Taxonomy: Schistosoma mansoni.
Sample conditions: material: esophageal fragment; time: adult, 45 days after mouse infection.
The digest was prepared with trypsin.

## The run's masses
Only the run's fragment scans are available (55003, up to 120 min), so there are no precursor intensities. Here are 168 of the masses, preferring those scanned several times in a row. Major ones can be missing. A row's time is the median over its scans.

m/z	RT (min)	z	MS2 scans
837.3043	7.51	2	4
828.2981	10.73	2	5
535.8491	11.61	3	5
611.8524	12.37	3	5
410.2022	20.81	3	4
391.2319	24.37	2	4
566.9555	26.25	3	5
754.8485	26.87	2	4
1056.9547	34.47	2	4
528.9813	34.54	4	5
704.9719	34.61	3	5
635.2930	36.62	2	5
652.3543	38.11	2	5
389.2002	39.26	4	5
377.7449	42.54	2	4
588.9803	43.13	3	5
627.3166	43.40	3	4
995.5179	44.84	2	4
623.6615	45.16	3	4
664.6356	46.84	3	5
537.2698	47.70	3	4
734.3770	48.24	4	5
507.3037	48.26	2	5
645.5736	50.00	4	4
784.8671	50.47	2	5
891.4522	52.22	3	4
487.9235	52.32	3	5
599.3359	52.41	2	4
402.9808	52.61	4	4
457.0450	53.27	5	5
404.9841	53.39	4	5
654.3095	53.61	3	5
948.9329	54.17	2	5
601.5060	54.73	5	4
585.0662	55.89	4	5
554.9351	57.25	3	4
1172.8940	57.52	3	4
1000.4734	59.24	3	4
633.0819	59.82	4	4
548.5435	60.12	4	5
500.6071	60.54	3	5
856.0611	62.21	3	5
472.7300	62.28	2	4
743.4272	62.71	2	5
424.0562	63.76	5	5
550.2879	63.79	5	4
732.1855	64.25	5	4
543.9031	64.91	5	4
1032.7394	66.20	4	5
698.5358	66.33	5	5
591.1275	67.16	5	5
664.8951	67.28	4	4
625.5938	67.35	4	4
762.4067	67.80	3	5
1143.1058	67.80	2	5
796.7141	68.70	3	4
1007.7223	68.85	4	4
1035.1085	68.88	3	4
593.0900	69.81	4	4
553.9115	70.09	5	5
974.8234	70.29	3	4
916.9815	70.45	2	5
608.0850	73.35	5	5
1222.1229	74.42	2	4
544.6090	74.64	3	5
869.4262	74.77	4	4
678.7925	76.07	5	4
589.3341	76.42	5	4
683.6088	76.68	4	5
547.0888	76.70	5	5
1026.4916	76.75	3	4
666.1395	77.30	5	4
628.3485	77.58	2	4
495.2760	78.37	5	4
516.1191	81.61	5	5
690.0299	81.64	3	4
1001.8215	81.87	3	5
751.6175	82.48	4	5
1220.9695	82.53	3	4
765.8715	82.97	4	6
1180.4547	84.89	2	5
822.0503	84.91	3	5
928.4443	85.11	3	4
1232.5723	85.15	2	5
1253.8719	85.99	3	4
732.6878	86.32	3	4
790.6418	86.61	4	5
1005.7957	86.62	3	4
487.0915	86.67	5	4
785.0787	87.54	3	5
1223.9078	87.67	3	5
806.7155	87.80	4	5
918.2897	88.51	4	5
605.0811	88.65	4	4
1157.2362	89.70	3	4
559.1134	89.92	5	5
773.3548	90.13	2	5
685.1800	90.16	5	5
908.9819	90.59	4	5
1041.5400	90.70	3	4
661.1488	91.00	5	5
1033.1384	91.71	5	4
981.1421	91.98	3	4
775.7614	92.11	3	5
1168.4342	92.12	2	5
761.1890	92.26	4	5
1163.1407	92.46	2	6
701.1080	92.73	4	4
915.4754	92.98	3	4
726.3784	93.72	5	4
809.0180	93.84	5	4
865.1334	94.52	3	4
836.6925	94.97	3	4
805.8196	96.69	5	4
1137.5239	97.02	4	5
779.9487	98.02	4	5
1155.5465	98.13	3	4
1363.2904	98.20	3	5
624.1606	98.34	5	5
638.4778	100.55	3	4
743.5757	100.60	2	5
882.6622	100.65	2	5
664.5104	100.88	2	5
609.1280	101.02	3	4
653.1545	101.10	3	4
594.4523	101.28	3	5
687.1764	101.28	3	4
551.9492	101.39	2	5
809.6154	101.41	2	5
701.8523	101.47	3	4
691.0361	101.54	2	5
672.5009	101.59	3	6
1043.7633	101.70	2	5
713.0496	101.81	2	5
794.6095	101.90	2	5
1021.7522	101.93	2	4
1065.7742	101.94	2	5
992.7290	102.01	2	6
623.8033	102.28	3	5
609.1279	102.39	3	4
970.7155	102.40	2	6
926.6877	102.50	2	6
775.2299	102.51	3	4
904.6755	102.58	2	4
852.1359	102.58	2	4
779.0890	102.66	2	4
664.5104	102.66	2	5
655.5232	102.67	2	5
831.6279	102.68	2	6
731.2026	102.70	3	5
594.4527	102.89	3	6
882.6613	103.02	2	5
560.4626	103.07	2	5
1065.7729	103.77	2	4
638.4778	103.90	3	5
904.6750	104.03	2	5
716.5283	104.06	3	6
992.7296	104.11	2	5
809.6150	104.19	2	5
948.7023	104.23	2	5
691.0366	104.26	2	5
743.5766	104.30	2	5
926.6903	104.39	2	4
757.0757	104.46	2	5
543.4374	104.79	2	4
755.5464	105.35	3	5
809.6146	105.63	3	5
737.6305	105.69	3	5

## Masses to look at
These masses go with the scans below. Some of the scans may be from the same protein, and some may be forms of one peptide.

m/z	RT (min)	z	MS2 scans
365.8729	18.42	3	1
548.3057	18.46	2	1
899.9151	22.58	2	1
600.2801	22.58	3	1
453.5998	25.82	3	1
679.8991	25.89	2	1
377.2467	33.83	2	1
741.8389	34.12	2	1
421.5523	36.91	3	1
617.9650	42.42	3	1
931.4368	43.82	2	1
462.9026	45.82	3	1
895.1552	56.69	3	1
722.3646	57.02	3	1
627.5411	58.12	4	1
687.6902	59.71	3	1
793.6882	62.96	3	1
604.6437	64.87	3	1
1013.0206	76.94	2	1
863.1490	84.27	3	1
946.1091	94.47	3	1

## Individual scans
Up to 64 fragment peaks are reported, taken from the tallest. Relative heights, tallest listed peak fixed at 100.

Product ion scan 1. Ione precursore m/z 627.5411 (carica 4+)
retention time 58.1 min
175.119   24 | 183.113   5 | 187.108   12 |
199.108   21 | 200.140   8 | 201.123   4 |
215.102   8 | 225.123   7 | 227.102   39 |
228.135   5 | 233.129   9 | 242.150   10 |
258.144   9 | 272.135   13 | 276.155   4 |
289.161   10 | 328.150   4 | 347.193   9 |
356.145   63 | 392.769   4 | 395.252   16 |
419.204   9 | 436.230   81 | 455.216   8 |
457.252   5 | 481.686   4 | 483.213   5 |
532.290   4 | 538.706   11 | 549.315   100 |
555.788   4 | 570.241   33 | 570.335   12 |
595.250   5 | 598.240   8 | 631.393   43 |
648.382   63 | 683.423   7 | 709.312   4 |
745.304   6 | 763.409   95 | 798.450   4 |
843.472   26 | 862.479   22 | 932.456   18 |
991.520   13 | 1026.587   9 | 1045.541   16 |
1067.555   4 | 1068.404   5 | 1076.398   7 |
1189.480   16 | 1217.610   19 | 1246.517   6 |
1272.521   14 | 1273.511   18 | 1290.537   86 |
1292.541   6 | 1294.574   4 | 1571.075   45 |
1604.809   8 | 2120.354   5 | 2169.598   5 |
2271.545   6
What it could be:
#1 KGC[+57.0215]HDFGC[+57.0215]NLTPEEVDVLFNR, probability 0.99
What each peak is:
175.119 → y(1) +R
289.161 → y(2) +N
436.230 → y(3) +F
549.315 → y(4) +L
648.382 → y(5) +V
763.409 → y(6) +D
862.479 → y(7) +V
991.520 → y(8) +E
1217.610 → y(10) +PE
483.213 → b(4)
598.240 → b(5) +D
745.304 → b(6) +F
481.686 → b(8)^2 +GC[+57.0215]
1076.398 → b(9) +N
538.706 → b(9)^2
1189.480 → b(10) +L
595.250 → b(10)^2
1290.537 → b(11) +T
272.135 → y(2)-17
419.204 → y(3)-17
532.290 → y(4)-17
1272.521 → b(11)-18
1273.511 → b(11)-17
455.216 → a(4)
570.241 → a(5)
187.108 → VD-28 internal
199.108 → TP internal
215.102 → VD internal
227.102 → PE internal
328.150 → TPE internal
356.145 → PEE internal
Probable co-eluting peptide: NLTELILANPR/2 at m/z 627.36, with b(2) 228.135, y(4) 457.252, y(5) 570.335, y(6) 683.423, y(9) 1026.587

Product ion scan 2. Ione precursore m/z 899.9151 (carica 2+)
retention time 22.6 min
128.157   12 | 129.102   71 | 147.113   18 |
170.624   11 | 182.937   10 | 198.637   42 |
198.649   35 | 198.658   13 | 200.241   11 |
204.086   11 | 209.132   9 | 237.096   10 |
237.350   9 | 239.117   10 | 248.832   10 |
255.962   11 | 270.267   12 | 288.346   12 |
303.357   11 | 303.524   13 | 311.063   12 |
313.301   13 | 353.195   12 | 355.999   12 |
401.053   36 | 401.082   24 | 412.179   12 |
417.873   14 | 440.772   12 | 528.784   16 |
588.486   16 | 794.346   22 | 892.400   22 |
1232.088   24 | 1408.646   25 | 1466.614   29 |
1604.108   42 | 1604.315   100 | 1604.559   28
What it could be:
#1 KFDEKEDISC[+57.0215]TNNAK, probability 0.90
What each peak is:
147.113 → y(1) +K
794.346 → y(7)
1408.646 → y(12)
892.400 → b(7)
129.102 → y(1)-18

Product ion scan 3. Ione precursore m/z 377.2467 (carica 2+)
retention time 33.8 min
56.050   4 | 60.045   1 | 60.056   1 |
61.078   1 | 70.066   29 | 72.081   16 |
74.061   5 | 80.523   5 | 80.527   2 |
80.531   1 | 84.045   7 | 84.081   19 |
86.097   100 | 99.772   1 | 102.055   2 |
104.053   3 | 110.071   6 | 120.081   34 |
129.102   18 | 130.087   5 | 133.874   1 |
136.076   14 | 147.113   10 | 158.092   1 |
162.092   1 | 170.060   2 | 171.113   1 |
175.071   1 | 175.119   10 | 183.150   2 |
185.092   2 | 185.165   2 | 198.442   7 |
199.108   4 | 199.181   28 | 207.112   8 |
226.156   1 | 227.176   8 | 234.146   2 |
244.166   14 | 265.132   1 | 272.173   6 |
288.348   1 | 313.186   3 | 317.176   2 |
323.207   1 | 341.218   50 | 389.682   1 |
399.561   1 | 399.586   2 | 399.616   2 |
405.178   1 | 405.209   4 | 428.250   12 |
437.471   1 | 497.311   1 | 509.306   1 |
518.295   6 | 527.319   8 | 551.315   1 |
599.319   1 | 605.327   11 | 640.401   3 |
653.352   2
What it could be:
#1 LLVSPPK, probability 0.99
What each peak is:
147.113 → y(1) +K
244.166 → y(2) +P
341.218 → y(3) +P
428.250 → y(4) +S
527.319 → y(5) +V
640.401 → y(6) +L
227.176 → b(2) +LL
129.102 → y(1)-18
130.087 → y(1)-17
226.156 → y(2)-18
323.207 → y(3)-18
509.306 → y(5)-18
199.181 → a(2)
185.092 → SP internal
60.045 → immonium S
70.066 → immonium P
72.081 → immonium V
84.081 → immonium K-17
86.097 → immonium L/I

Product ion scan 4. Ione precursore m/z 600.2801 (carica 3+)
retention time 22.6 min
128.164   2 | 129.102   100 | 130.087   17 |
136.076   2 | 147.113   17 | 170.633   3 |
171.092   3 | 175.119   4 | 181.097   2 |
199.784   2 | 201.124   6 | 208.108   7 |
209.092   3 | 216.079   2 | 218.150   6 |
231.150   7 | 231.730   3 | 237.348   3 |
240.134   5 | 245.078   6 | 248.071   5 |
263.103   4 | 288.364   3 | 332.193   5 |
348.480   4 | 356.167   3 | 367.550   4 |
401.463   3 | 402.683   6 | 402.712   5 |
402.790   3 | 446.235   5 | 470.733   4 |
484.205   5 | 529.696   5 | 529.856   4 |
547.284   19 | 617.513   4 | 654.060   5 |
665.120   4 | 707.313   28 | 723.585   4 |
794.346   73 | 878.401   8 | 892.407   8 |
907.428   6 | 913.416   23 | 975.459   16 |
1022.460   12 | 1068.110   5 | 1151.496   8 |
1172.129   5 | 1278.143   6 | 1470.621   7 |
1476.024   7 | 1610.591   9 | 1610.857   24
The same neutral mass as scan 2, at another charge and at about the same time. Shared peaks include that scan's b(7), y(1) and y(7).
What it could be:
#1 KFDEKEDISC[+57.0215]TNNAK, probability 0.99
What each peak is:
147.113 → y(1) +K
218.150 → y(2) +A
332.193 → y(3) +N
446.235 → y(4) +N
547.284 → y(5) +T
707.313 → y(6) +C[+57.0215]
794.346 → y(7) +S
907.428 → y(8) +I
1022.460 → y(9) +D
1151.496 → y(10) +E
892.407 → b(7)
129.102 → y(1)-18
130.087 → y(1)-17
201.124 → y(2)-17

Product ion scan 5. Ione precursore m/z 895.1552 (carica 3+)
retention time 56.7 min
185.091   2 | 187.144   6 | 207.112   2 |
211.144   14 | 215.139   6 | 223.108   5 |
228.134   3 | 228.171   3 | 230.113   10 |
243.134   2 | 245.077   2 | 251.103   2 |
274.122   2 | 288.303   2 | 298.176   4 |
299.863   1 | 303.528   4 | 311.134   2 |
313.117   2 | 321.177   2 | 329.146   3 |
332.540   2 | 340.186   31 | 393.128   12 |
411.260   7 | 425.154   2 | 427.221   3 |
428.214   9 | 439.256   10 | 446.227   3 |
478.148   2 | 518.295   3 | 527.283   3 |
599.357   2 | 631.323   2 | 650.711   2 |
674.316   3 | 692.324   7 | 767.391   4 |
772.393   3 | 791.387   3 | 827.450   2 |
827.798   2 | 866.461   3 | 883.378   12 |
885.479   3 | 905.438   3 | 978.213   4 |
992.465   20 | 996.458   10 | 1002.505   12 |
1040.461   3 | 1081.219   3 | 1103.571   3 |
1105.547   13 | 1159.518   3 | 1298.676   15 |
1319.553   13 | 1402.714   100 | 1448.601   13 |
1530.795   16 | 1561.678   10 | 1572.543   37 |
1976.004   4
What it could be:
#1 LGVPLEVSGTTVKPSILSNVQNESSK, probability 0.90
What each peak is:
321.177 → y(3) +SSK
692.324 → y(6) +QNE
791.387 → y(7) +V
905.438 → y(8) +N
992.465 → y(9) +S
1105.547 → y(10) +L
1402.714 → y(13) +PSI
1530.795 → y(14) +K
1976.004 → y(19)
274.122 → y(5)-17^2
674.316 → y(6)-18
298.176 → PSI internal
340.186 → PLE internal
411.260 → PSIL internal
439.256 → VPLE internal

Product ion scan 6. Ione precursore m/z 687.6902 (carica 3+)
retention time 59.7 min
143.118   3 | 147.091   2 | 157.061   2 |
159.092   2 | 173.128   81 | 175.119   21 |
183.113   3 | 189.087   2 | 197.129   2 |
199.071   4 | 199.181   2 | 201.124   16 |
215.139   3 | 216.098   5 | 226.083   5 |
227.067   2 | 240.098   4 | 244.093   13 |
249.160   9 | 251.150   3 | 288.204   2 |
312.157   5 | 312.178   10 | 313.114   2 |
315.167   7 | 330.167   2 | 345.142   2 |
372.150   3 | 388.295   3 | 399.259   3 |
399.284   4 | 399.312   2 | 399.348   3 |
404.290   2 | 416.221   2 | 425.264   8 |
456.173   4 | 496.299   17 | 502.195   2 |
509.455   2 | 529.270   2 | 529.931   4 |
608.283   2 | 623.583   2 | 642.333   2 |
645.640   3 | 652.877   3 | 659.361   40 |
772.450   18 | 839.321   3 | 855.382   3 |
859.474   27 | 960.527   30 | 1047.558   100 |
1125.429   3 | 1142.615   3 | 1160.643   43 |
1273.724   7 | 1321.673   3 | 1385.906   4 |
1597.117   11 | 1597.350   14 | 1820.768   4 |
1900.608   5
What it could be:
#1 SLNEQDTLLSTSLYALHR, probability 0.99
What each peak is:
175.119 → y(1) +R
312.178 → y(2) +H
425.264 → y(3) +L
496.299 → y(4) +A
659.361 → y(5) +Y
772.450 → y(6) +L
859.474 → y(7) +S
960.527 → y(8) +T
1047.558 → y(9) +S
1160.643 → y(10) +L
1273.724 → y(11) +L
201.124 → b(2) +SL
315.167 → b(3) +N
642.333 → y(5)-17
183.113 → b(2)-18
173.128 → a(2)
189.087 → ST internal
197.129 → TL-18 internal
215.139 → TL internal
216.098 → NE-28 internal
226.083 → NE-18 internal
244.093 → NE internal
251.150 → LH internal
312.157 → DTL-18 internal
330.167 → DTL internal
345.142 → QDT internal
372.150 → NEQ internal

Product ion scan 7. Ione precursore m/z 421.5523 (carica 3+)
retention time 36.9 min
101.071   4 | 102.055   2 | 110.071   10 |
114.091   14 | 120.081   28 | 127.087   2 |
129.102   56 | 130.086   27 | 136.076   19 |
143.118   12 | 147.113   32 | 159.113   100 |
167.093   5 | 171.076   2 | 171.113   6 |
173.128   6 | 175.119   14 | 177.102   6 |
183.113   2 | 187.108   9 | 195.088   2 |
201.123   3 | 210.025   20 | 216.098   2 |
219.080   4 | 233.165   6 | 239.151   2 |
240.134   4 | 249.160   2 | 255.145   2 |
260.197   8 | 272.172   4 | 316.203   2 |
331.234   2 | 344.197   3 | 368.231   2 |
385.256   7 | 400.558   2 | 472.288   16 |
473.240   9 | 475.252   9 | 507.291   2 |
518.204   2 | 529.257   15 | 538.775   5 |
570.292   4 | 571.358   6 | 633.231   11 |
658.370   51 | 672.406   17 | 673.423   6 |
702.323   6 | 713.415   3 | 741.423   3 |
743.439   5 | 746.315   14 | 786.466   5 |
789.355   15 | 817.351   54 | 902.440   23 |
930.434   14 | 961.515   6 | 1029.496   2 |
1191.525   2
What it could be:
#1 SVDMDRDLALK, probability 0.99
What each peak is:
147.113 → y(1) +K
260.197 → y(2) +L
331.234 → y(3) +A
961.515 → y(8)
538.775 → y(9)^2 +D
187.108 → b(2) +SV
129.102 → y(1)-18
130.086 → y(1)-17
159.113 → a(2)
518.204 → DMDR internal

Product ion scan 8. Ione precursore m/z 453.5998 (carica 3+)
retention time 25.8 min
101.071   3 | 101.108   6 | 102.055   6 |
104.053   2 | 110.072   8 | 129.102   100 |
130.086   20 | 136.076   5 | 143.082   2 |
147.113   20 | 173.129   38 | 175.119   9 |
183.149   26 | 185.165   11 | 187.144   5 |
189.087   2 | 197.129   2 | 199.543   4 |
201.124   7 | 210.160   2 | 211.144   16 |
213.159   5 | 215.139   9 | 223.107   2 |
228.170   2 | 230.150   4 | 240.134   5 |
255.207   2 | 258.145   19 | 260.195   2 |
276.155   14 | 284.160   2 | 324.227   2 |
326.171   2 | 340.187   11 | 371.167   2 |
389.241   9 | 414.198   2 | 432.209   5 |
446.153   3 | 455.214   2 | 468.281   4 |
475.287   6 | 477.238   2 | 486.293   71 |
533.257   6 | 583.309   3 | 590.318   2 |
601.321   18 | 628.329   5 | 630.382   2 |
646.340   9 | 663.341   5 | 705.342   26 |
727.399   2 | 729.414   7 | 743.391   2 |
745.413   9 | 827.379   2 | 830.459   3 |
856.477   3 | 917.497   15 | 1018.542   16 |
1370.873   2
What it could be:
#1 KVLTSTKDPLEK, probability 0.99
What each peak is:
147.113 → y(1) +K
276.155 → y(2) +E
389.241 → y(3) +L
486.293 → y(4) +P
601.321 → y(5) +D
729.414 → y(6) +K
830.459 → y(7) +T
917.497 → y(8) +S
1018.542 → y(9) +T
340.187 → y(9)^3
228.170 → b(2) +KV
630.382 → b(6)
129.102 → y(1)-18
130.086 → y(1)-17
258.145 → y(2)-18
468.281 → y(4)-18
583.309 → y(5)-18
210.160 → b(2)-18
211.144 → b(2)-17
324.227 → b(3)-17
856.477 → b(8)-17
101.108 → a(1)
185.165 → VL-28 internal
187.144 → LT-28 internal
189.087 → TS internal
197.129 → LT-18 internal
213.159 → VL internal
215.139 → LT internal
230.150 → TK internal
326.171 → DPL internal
432.209 → STKD internal
455.214 → DPLE internal
102.055 → immonium E

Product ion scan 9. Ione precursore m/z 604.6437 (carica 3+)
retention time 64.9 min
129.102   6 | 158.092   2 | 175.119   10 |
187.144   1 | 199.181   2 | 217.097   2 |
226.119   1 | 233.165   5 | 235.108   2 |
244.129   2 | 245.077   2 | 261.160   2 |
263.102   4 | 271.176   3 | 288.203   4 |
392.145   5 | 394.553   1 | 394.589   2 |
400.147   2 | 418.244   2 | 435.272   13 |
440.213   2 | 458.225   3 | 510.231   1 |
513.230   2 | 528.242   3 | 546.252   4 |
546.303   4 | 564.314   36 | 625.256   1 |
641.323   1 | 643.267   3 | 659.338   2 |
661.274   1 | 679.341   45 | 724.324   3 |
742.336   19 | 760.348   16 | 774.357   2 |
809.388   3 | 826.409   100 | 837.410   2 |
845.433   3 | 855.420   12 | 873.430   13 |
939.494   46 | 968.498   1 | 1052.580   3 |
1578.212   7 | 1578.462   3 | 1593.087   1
What it could be:
#1 VDKDGSGTIIFDEFLR, probability 0.99
What each peak is:
175.119 → y(1) +R
288.203 → y(2) +L
435.272 → y(3) +F
564.314 → y(4) +E
679.341 → y(5) +D
826.409 → y(6) +F
939.494 → y(7) +I
1052.580 → y(8) +I
458.225 → b(4)
760.348 → b(8)
873.430 → b(9) +I
158.092 → y(1)-17
271.176 → y(2)-17
418.244 → y(3)-17
546.303 → y(4)-18
809.388 → y(6)-17
440.213 → b(4)-18
742.336 → b(8)-18
855.420 → b(9)-18
968.498 → b(10)-18
845.433 → a(9)
233.165 → IF-28 internal
235.108 → FD-28 internal
244.129 → DK internal
245.077 → DE internal
261.160 → IF internal
263.102 → FD internal
392.145 → FDE internal

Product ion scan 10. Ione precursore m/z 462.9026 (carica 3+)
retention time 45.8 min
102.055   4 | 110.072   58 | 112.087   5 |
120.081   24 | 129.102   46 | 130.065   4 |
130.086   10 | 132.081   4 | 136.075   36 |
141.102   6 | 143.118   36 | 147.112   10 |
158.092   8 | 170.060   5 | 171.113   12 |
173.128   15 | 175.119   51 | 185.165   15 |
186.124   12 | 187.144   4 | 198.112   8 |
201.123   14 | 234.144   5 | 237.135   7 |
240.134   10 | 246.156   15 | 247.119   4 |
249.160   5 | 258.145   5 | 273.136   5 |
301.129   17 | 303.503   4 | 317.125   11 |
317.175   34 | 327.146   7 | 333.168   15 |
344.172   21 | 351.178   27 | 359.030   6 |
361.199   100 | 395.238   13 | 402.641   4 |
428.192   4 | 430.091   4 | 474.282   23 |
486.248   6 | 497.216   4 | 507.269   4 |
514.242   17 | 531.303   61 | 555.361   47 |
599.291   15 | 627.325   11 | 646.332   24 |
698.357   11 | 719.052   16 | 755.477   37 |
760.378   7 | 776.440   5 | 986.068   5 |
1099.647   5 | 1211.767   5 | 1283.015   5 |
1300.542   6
What it could be:
#1 NVHYLNDGLWR, probability 0.99
What each peak is:
175.119 → y(1) +R
361.199 → y(2) +W
474.282 → y(3) +L
531.303 → y(4) +G
646.332 → y(5) +D
760.378 → y(6) +N
351.178 → b(3) +NVH
514.242 → b(4) +Y
627.325 → b(5) +L
158.092 → y(1)-17
344.172 → y(2)-17
333.168 → b(3)-18
497.216 → b(4)-17
186.124 → a(2)
486.248 → a(4)
143.118 → GL-28 internal
171.113 → GL internal
237.135 → VH internal
273.136 → HY-28 internal
301.129 → HY internal
110.072 → immonium H
112.087 → immonium R-17
136.075 → immonium Y

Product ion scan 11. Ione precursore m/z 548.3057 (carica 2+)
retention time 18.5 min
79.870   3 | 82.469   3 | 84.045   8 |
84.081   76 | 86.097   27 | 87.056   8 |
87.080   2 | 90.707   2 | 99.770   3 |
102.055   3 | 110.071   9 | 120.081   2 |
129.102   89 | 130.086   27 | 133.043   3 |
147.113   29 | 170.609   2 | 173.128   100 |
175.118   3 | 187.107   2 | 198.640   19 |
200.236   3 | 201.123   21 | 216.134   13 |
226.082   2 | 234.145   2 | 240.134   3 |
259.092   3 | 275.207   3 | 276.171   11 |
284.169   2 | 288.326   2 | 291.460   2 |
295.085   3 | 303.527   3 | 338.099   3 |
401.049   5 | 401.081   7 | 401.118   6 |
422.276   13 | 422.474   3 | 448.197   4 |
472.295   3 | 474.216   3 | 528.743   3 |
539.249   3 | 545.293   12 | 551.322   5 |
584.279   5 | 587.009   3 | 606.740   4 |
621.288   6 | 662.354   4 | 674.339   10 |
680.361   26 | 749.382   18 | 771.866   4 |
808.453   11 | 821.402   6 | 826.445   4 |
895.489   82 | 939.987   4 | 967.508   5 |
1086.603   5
What it could be:
#1 SLSKEEFKK, probability 0.99
What each peak is:
147.113 → y(1) +K
275.207 → y(2) +K
422.276 → y(3) +F
551.322 → y(4) +E
680.361 → y(5) +E
808.453 → y(6) +K
895.489 → y(7) +S
201.123 → b(2) +SL
545.293 → b(5) +SKE
674.339 → b(6) +E
821.402 → b(7) +F
129.102 → y(1)-18
130.086 → y(1)-17
662.354 → y(5)-18
173.128 → a(2)
216.134 → SK internal
259.092 → EE internal
276.171 → FK internal
474.216 → SKEE internal
84.045 → immonium E-18
84.081 → immonium K-17
86.097 → immonium L/I
102.055 → immonium E
120.081 → immonium F

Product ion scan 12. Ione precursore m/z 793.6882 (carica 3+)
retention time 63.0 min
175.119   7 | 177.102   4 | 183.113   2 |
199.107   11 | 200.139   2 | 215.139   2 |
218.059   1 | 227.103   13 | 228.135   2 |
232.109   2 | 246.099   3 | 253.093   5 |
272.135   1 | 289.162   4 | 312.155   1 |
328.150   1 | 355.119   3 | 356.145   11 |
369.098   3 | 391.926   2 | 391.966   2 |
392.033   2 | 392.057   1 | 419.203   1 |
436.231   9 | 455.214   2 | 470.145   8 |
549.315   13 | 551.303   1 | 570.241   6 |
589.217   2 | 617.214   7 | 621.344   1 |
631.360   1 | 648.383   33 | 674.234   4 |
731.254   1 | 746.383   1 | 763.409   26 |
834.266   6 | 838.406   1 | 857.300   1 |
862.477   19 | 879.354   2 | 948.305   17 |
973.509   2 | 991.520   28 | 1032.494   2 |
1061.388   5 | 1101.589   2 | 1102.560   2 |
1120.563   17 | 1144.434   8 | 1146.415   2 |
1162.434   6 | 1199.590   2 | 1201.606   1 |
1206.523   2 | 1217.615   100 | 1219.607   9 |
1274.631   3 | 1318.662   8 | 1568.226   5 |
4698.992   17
Against scan 1, this peptide measures about 128.09 Da lighter. The peaks in common include scan 1's y(2), y(3), y(4), y(5), y(6), y(7), y(8) and y(10). Shifted by that mass: that scan's b(4) to 355.119 (b(3) here), b(5) to 470.145 (b(4) here), b(6) to 617.214 (b(5) here), b(9) to 948.305 (b(8) here), b(10) to 1061.388 (b(9) here).
What it could be:
#1 GC[+57.0215]HDFGC[+57.0215]NLTPEEVDVLFNR, probability 0.99
What each peak is:
175.119 → y(1) +R
289.162 → y(2) +N
436.231 → y(3) +F
549.315 → y(4) +L
648.383 → y(5) +V
763.409 → y(6) +D
862.477 → y(7) +V
991.520 → y(8) +E
1120.563 → y(9) +E
1217.615 → y(10) +P
1318.662 → y(11) +T
218.059 → b(2) +GC[+57.0215]
355.119 → b(3) +H
470.145 → b(4) +D
617.214 → b(5) +F
674.234 → b(6) +G
834.266 → b(7) +C[+57.0215]
948.305 → b(8) +N
1061.388 → b(9) +L
1162.434 → b(10) +T
272.135 → y(2)-17
419.203 → y(3)-17
631.360 → y(5)-17
746.383 → y(6)-17
973.509 → y(8)-18
1102.560 → y(9)-18
1144.434 → b(10)-18
589.217 → a(5)
199.107 → TP internal
200.139 → NL-28 internal
215.139 → LT internal
227.103 → PE internal
228.135 → NL internal
253.093 → HD internal
328.150 → TPE internal
356.145 → PEE internal
455.214 → PEEV internal
570.241 → PEEVD internal

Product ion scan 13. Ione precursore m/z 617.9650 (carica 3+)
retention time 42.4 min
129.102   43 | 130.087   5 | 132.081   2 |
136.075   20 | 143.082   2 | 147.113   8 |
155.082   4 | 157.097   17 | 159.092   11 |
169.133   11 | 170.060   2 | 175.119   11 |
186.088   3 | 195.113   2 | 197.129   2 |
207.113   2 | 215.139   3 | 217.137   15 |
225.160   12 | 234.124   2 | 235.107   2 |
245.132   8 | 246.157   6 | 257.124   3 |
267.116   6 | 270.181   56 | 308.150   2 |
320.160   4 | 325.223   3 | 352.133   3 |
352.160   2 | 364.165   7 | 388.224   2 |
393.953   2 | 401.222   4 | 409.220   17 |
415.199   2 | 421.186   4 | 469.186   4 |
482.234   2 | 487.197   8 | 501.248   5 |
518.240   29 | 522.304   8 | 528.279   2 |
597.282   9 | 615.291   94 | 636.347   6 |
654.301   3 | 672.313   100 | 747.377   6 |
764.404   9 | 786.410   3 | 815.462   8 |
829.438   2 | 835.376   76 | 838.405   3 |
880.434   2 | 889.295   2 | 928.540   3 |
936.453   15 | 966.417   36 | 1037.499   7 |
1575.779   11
What it could be:
#1 WGTGVGQQTGDQNLYAR with an M+1 precursor, probability 0.98
What each peak is:
175.119 → y(1) +R
246.157 → y(2) +A
409.220 → y(3) +Y
522.304 → y(4) +L
636.347 → y(5) +N
764.404 → y(6) +Q
936.453 → y(8) +GD
1037.499 → y(9) +T
501.248 → b(5)
747.377 → y(6)-17
136.075 → immonium Y
159.092 → immonium W

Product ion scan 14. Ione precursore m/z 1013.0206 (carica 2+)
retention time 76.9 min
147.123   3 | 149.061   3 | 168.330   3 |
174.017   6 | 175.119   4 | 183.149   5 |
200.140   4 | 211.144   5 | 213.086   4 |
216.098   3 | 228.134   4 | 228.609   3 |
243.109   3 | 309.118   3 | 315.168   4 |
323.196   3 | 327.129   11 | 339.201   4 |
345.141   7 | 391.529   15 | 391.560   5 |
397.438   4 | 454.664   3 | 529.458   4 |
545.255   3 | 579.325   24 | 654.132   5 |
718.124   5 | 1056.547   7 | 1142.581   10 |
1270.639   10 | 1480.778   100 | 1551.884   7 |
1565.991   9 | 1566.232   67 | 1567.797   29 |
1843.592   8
What it could be:
#1 ETNLSPIQSTLFDFSGIR, probability 0.90
What each peak is:
175.119 → y(1) +R
579.325 → y(5)
1142.581 → y(10)
1270.639 → y(11) +Q
1480.778 → y(13) +PI
1567.797 → y(14) +S
345.141 → b(3) +ETN
545.255 → b(5) +LS
213.086 → b(2)-18
327.129 → b(3)-18
183.149 → PI-28 internal
200.140 → NL-28 internal
211.144 → PI internal
216.098 → TN internal
228.134 → NL internal
315.168 → NLS internal
339.201 → PIQ internal

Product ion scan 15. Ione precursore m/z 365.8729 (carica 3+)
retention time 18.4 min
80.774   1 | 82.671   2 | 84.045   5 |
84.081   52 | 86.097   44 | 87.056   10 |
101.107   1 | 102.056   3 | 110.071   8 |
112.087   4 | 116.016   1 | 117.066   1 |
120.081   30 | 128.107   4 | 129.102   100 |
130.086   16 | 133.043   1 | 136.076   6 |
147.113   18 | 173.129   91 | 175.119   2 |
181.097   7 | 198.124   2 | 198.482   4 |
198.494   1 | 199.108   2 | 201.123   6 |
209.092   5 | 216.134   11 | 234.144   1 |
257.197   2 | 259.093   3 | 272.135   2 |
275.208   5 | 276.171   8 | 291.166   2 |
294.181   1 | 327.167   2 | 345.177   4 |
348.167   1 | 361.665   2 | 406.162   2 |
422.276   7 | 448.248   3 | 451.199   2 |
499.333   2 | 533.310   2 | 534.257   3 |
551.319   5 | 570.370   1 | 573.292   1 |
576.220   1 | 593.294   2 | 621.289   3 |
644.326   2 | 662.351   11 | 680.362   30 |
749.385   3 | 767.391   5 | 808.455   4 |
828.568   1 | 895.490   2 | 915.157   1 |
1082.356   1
Same neutral mass as scan 11, in a different charge state and at about the same time. Recurring here: scan 11's b(2), y(1), y(2), y(3), y(4), y(5), y(6) and y(7).
What it could be:
#1 SLSKEEFKK, probability 0.99
What each peak is:
147.113 → y(1) +K
275.208 → y(2) +K
422.276 → y(3) +F
551.319 → y(4) +E
680.362 → y(5) +E
808.455 → y(6) +K
895.490 → y(7) +S
448.248 → y(7)^2
201.123 → b(2) +SL
129.102 → y(1)-18
130.086 → y(1)-17
257.197 → y(2)-18
533.310 → y(4)-18
662.351 → y(5)-18
173.129 → a(2)
198.124 → SK-18 internal
216.134 → SK internal
259.093 → EE internal
276.171 → FK internal
327.167 → SKE-18 internal
345.177 → SKE internal
406.162 → EEF internal
534.257 → KEEF internal
84.045 → immonium E-18
84.081 → immonium K-17
86.097 → immonium L/I
101.107 → immonium K
102.056 → immonium E
120.081 → immonium F

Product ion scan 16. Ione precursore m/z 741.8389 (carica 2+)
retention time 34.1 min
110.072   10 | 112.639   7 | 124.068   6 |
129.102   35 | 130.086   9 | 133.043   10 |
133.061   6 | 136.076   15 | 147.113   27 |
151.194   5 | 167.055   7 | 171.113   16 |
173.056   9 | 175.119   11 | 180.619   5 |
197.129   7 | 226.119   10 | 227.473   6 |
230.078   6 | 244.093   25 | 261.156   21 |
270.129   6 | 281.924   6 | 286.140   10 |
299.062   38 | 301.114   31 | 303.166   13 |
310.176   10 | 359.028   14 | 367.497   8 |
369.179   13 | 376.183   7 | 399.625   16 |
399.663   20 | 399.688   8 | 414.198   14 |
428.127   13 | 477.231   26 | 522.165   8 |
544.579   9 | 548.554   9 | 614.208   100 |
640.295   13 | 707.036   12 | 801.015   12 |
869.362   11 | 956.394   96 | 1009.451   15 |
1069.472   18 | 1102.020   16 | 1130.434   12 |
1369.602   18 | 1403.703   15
What it could be:
#1 IGDQLSNDYTDNK, probability 0.99
What each peak is:
147.113 → y(1) +K
261.156 → y(2) +N
376.183 → y(3) +D
477.231 → y(4) +T
640.295 → y(5) +Y
869.362 → y(7) +ND
956.394 → y(8) +S
1069.472 → y(9) +L
171.113 → b(2) +IG
286.140 → b(3) +D
414.198 → b(4) +Q
129.102 → y(1)-18
130.086 → y(1)-17
301.114 → GDQ internal
136.076 → immonium Y

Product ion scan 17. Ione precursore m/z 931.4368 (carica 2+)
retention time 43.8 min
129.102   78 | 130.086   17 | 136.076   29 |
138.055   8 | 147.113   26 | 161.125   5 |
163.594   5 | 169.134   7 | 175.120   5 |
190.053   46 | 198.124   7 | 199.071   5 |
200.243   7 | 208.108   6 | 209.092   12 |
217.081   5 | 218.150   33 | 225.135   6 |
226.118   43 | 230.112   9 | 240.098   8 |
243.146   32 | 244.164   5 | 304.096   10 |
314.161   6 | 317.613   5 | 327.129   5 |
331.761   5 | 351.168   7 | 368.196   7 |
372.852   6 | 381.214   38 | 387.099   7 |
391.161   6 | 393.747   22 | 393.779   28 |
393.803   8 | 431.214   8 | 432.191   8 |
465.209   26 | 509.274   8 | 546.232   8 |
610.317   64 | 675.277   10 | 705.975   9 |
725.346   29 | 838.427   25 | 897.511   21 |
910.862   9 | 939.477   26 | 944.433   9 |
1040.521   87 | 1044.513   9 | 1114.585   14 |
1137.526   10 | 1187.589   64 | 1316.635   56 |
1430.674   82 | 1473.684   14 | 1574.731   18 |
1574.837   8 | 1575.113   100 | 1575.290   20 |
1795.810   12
What it could be:
#1 [+42.0106]-M[+15.9949]NKNEFTTIDTQYAK, probability 0.99
What each peak is:
147.113 → y(1) +K
218.150 → y(2) +A
381.214 → y(3) +Y
509.274 → y(4) +Q
610.317 → y(5) +T
725.346 → y(6) +D
838.427 → y(7) +I
939.477 → y(8) +T
1040.521 → y(9) +T
1187.589 → y(10) +F
1316.635 → y(11) +E
1430.674 → y(12) +N
190.053 → b(1) +[+42.0106]-M[+15.9949]
304.096 → b(2) +N
432.191 → b(3) +K
546.232 → b(4) +N
675.277 → b(5) +E
1137.526 → b(9)
129.102 → y(1)-18
130.086 → y(1)-17
240.098 → b(2)-64
199.071 → DT-18 internal
217.081 → DT internal
230.112 → TQ internal
243.146 → NK internal
391.161 → NEF internal
431.214 → TTID internal
136.076 → immonium Y

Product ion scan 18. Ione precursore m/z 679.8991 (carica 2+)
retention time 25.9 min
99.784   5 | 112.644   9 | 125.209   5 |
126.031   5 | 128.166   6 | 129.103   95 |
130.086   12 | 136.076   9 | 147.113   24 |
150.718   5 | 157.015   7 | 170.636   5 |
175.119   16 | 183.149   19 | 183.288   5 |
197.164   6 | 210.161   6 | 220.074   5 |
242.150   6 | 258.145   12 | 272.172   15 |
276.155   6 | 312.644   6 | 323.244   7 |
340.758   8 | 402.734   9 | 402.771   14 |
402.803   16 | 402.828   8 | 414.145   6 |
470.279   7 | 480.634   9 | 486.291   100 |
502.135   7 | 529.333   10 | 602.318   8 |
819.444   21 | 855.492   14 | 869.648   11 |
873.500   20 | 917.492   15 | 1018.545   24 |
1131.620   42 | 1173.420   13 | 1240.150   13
The same neutral mass as scan 8, at another charge and at about the same time. The peaks in common include scan 8's y(1), y(2), y(4), y(8) and y(9).
What it could be:
#1 KVLTSTKDPLEK, probability 0.99
What each peak is:
147.113 → y(1) +K
276.155 → y(2) +E
486.291 → y(4) +PL
917.492 → y(8)
1018.545 → y(9) +T
1131.620 → y(10) +L
529.333 → b(5)
873.500 → b(8) +TKD
129.103 → y(1)-18
130.086 → y(1)-17
258.145 → y(2)-18
210.161 → b(2)-18
323.244 → b(3)-18
855.492 → b(8)-18

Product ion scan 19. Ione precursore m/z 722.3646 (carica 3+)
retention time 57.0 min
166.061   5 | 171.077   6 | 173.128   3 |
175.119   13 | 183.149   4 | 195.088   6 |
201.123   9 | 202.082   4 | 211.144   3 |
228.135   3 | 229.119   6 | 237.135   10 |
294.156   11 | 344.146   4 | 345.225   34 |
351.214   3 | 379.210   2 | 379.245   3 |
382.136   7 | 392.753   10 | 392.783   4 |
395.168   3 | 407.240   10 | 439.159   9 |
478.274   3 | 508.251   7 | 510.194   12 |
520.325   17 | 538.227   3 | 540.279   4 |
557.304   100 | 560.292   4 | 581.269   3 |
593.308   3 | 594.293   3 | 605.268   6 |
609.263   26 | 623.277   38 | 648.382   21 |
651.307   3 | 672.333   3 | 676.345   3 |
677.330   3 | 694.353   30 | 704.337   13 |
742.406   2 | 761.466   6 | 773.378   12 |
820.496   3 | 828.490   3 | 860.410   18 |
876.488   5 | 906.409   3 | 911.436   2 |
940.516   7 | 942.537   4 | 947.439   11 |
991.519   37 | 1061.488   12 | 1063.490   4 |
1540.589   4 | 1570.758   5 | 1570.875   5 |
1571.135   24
What it could be:
#1 VHGLLQLDDLNSSTDPDGLR, probability 0.99
What each peak is:
175.119 → y(1) +R
345.225 → y(3) +GL
557.304 → y(5) +PD
672.333 → y(6) +D
773.378 → y(7) +T
860.410 → y(8) +S
947.439 → y(9) +S
1061.488 → y(10) +N
237.135 → b(2) +VH
294.156 → b(3) +G
407.240 → b(4) +L
520.325 → b(5) +L
648.382 → b(6) +Q
761.466 → b(7) +L
876.488 → b(8) +D
991.519 → b(9) +D
540.279 → y(5)-17
379.245 → a(4)
195.088 → HG internal
201.123 → LD-28 internal
202.082 → NS internal
228.135 → LN internal
229.119 → LD internal
344.146 → LDD internal

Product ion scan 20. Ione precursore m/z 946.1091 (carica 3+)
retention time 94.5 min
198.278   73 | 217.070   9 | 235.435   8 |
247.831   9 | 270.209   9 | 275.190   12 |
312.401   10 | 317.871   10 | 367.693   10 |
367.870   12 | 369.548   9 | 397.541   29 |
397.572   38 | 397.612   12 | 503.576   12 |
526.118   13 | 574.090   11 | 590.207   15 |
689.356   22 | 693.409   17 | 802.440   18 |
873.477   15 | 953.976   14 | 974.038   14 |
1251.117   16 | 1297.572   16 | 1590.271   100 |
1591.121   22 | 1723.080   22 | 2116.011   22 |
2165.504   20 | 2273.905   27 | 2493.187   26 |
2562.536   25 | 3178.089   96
What it could be:
#1 [-17.0265]-QSDEFVEQLHSMSDLFSAISEQAVR, probability 0.60
#2 other, probability 0.40
What each peak is:
689.356 → y(6)
802.440 → y(7) +I
873.477 → y(8) +A
590.207 → b(5)

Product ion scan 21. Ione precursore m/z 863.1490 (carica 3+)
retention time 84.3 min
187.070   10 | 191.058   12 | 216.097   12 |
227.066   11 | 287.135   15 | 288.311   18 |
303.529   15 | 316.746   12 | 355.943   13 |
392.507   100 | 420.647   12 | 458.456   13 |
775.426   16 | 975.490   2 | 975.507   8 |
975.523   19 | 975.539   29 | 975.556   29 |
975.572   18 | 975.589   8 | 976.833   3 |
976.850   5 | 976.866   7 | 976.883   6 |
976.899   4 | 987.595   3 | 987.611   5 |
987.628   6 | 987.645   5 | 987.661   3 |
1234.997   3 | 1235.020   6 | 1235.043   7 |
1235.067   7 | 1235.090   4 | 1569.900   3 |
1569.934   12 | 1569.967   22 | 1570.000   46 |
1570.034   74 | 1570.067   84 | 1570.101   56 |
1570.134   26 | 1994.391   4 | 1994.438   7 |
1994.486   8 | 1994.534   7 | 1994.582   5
What it could be:
#1 TNALAVGITLLSTDEILSTNSGIGVK, probability 0.60
#2 other, probability 0.40
What each peak is:
775.426 → y(8)
975.539 → y(10) +LS
216.097 → b(2) +TN
287.135 → b(3) +A

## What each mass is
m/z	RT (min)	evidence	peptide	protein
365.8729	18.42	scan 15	SLSKEEFKK	Calcyphosine/tpp, putative (C4Q2F2)
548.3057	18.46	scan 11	SLSKEEFKK	Calcyphosine/tpp, putative (C4Q2F2)
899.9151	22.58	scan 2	KFDEKEDISC[+57.0215]TNNAK	Putative beta-1,4-galactosyltransferase (G4VJK6)
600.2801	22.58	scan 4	KFDEKEDISC[+57.0215]TNNAK	Putative beta-1,4-galactosyltransferase (G4VJK6)
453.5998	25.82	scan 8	KVLTSTKDPLEK	Calcyphosine/tpp, putative (C4Q2F2)
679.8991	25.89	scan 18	KVLTSTKDPLEK	Calcyphosine/tpp, putative (C4Q2F2)
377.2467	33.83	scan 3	LLVSPPK	MFS domain-containing protein (A0A3Q0KP03)
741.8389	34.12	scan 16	IGDQLSNDYTDNK	Plectin (A0A5K4F5Q6)
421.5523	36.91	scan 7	SVDMDRDLALK	MFS domain-containing protein (A0A3Q0KP03)
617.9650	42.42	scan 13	WGTGVGQQTGDQNLYAR with an M+1 precursor	MFS domain-containing protein (A0A3Q0KP03)
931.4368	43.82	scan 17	[+42.0106]-M[+15.9949]NKNEFTTIDTQYAK	MFS domain-containing protein (A0A3Q0KP03)
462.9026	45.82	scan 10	NVHYLNDGLWR	Putative beta-1,4-galactosyltransferase (G4VJK6)
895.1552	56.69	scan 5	LGVPLEVSGTTVKPSILSNVQNESSK	Plectin (A0A5K4F5Q6)
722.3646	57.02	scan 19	VHGLLQLDDLNSSTDPDGLR	Plectin (A0A5K4F5Q6)
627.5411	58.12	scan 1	KGC[+57.0215]HDFGC[+57.0215]NLTPEEVDVLFNR	Calcyphosine/tpp, putative (C4Q2F2)
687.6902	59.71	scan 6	SLNEQDTLLSTSLYALHR	Plectin (A0A5K4F5Q6)
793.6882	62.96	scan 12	GC[+57.0215]HDFGC[+57.0215]NLTPEEVDVLFNR	Calcyphosine/tpp, putative (C4Q2F2)
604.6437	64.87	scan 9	VDKDGSGTIIFDEFLR	Calcyphosine/tpp, putative (C4Q2F2)
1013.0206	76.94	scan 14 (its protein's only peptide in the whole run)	ETNLSPIQSTLFDFSGIR	NCK-associated protein 1 (A0A3Q0KBH0) (rests on one peptide)
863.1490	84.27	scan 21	TNALAVGITLLSTDEILSTNSGIGVK (uncertain)	Putative beta-1,4-galactosyltransferase (G4VJK6), if the peptide is right
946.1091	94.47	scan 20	[-17.0265]-QSDEFVEQLHSMSDLFSAISEQAVR (uncertain)	Plectin (A0A5K4F5Q6), if the peptide is right

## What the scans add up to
- Scans 1, 8, 9, 11, 12, 15 and 18: 5 peptides of Calcyphosine/tpp, putative (C4Q2F2). These scans cover residues 17-28 and 58-102 of its 208 residues.
- Scans 2, 4 and 10: 2 peptides of Putative beta-1,4-galactosyltransferase (G4VJK6). These scans cover residues 4-18 and 167-177 of its 182 residues. Scan 21 may belong here too.
- Scans 3, 7, 13 and 17: 4 peptides of MFS domain-containing protein (A0A3Q0KP03). These scans cover residues 1-15, 174-184, 200-206 and 212-228 of its 729 residues.
- Scans 5, 6, 16 and 19: 4 peptides of Plectin (A0A5K4F5Q6). These scans cover residues 1206-1223, 1270-1289, 3442-3454 and 5446-5471 of its 7271 residues. Scan 20 may belong here too.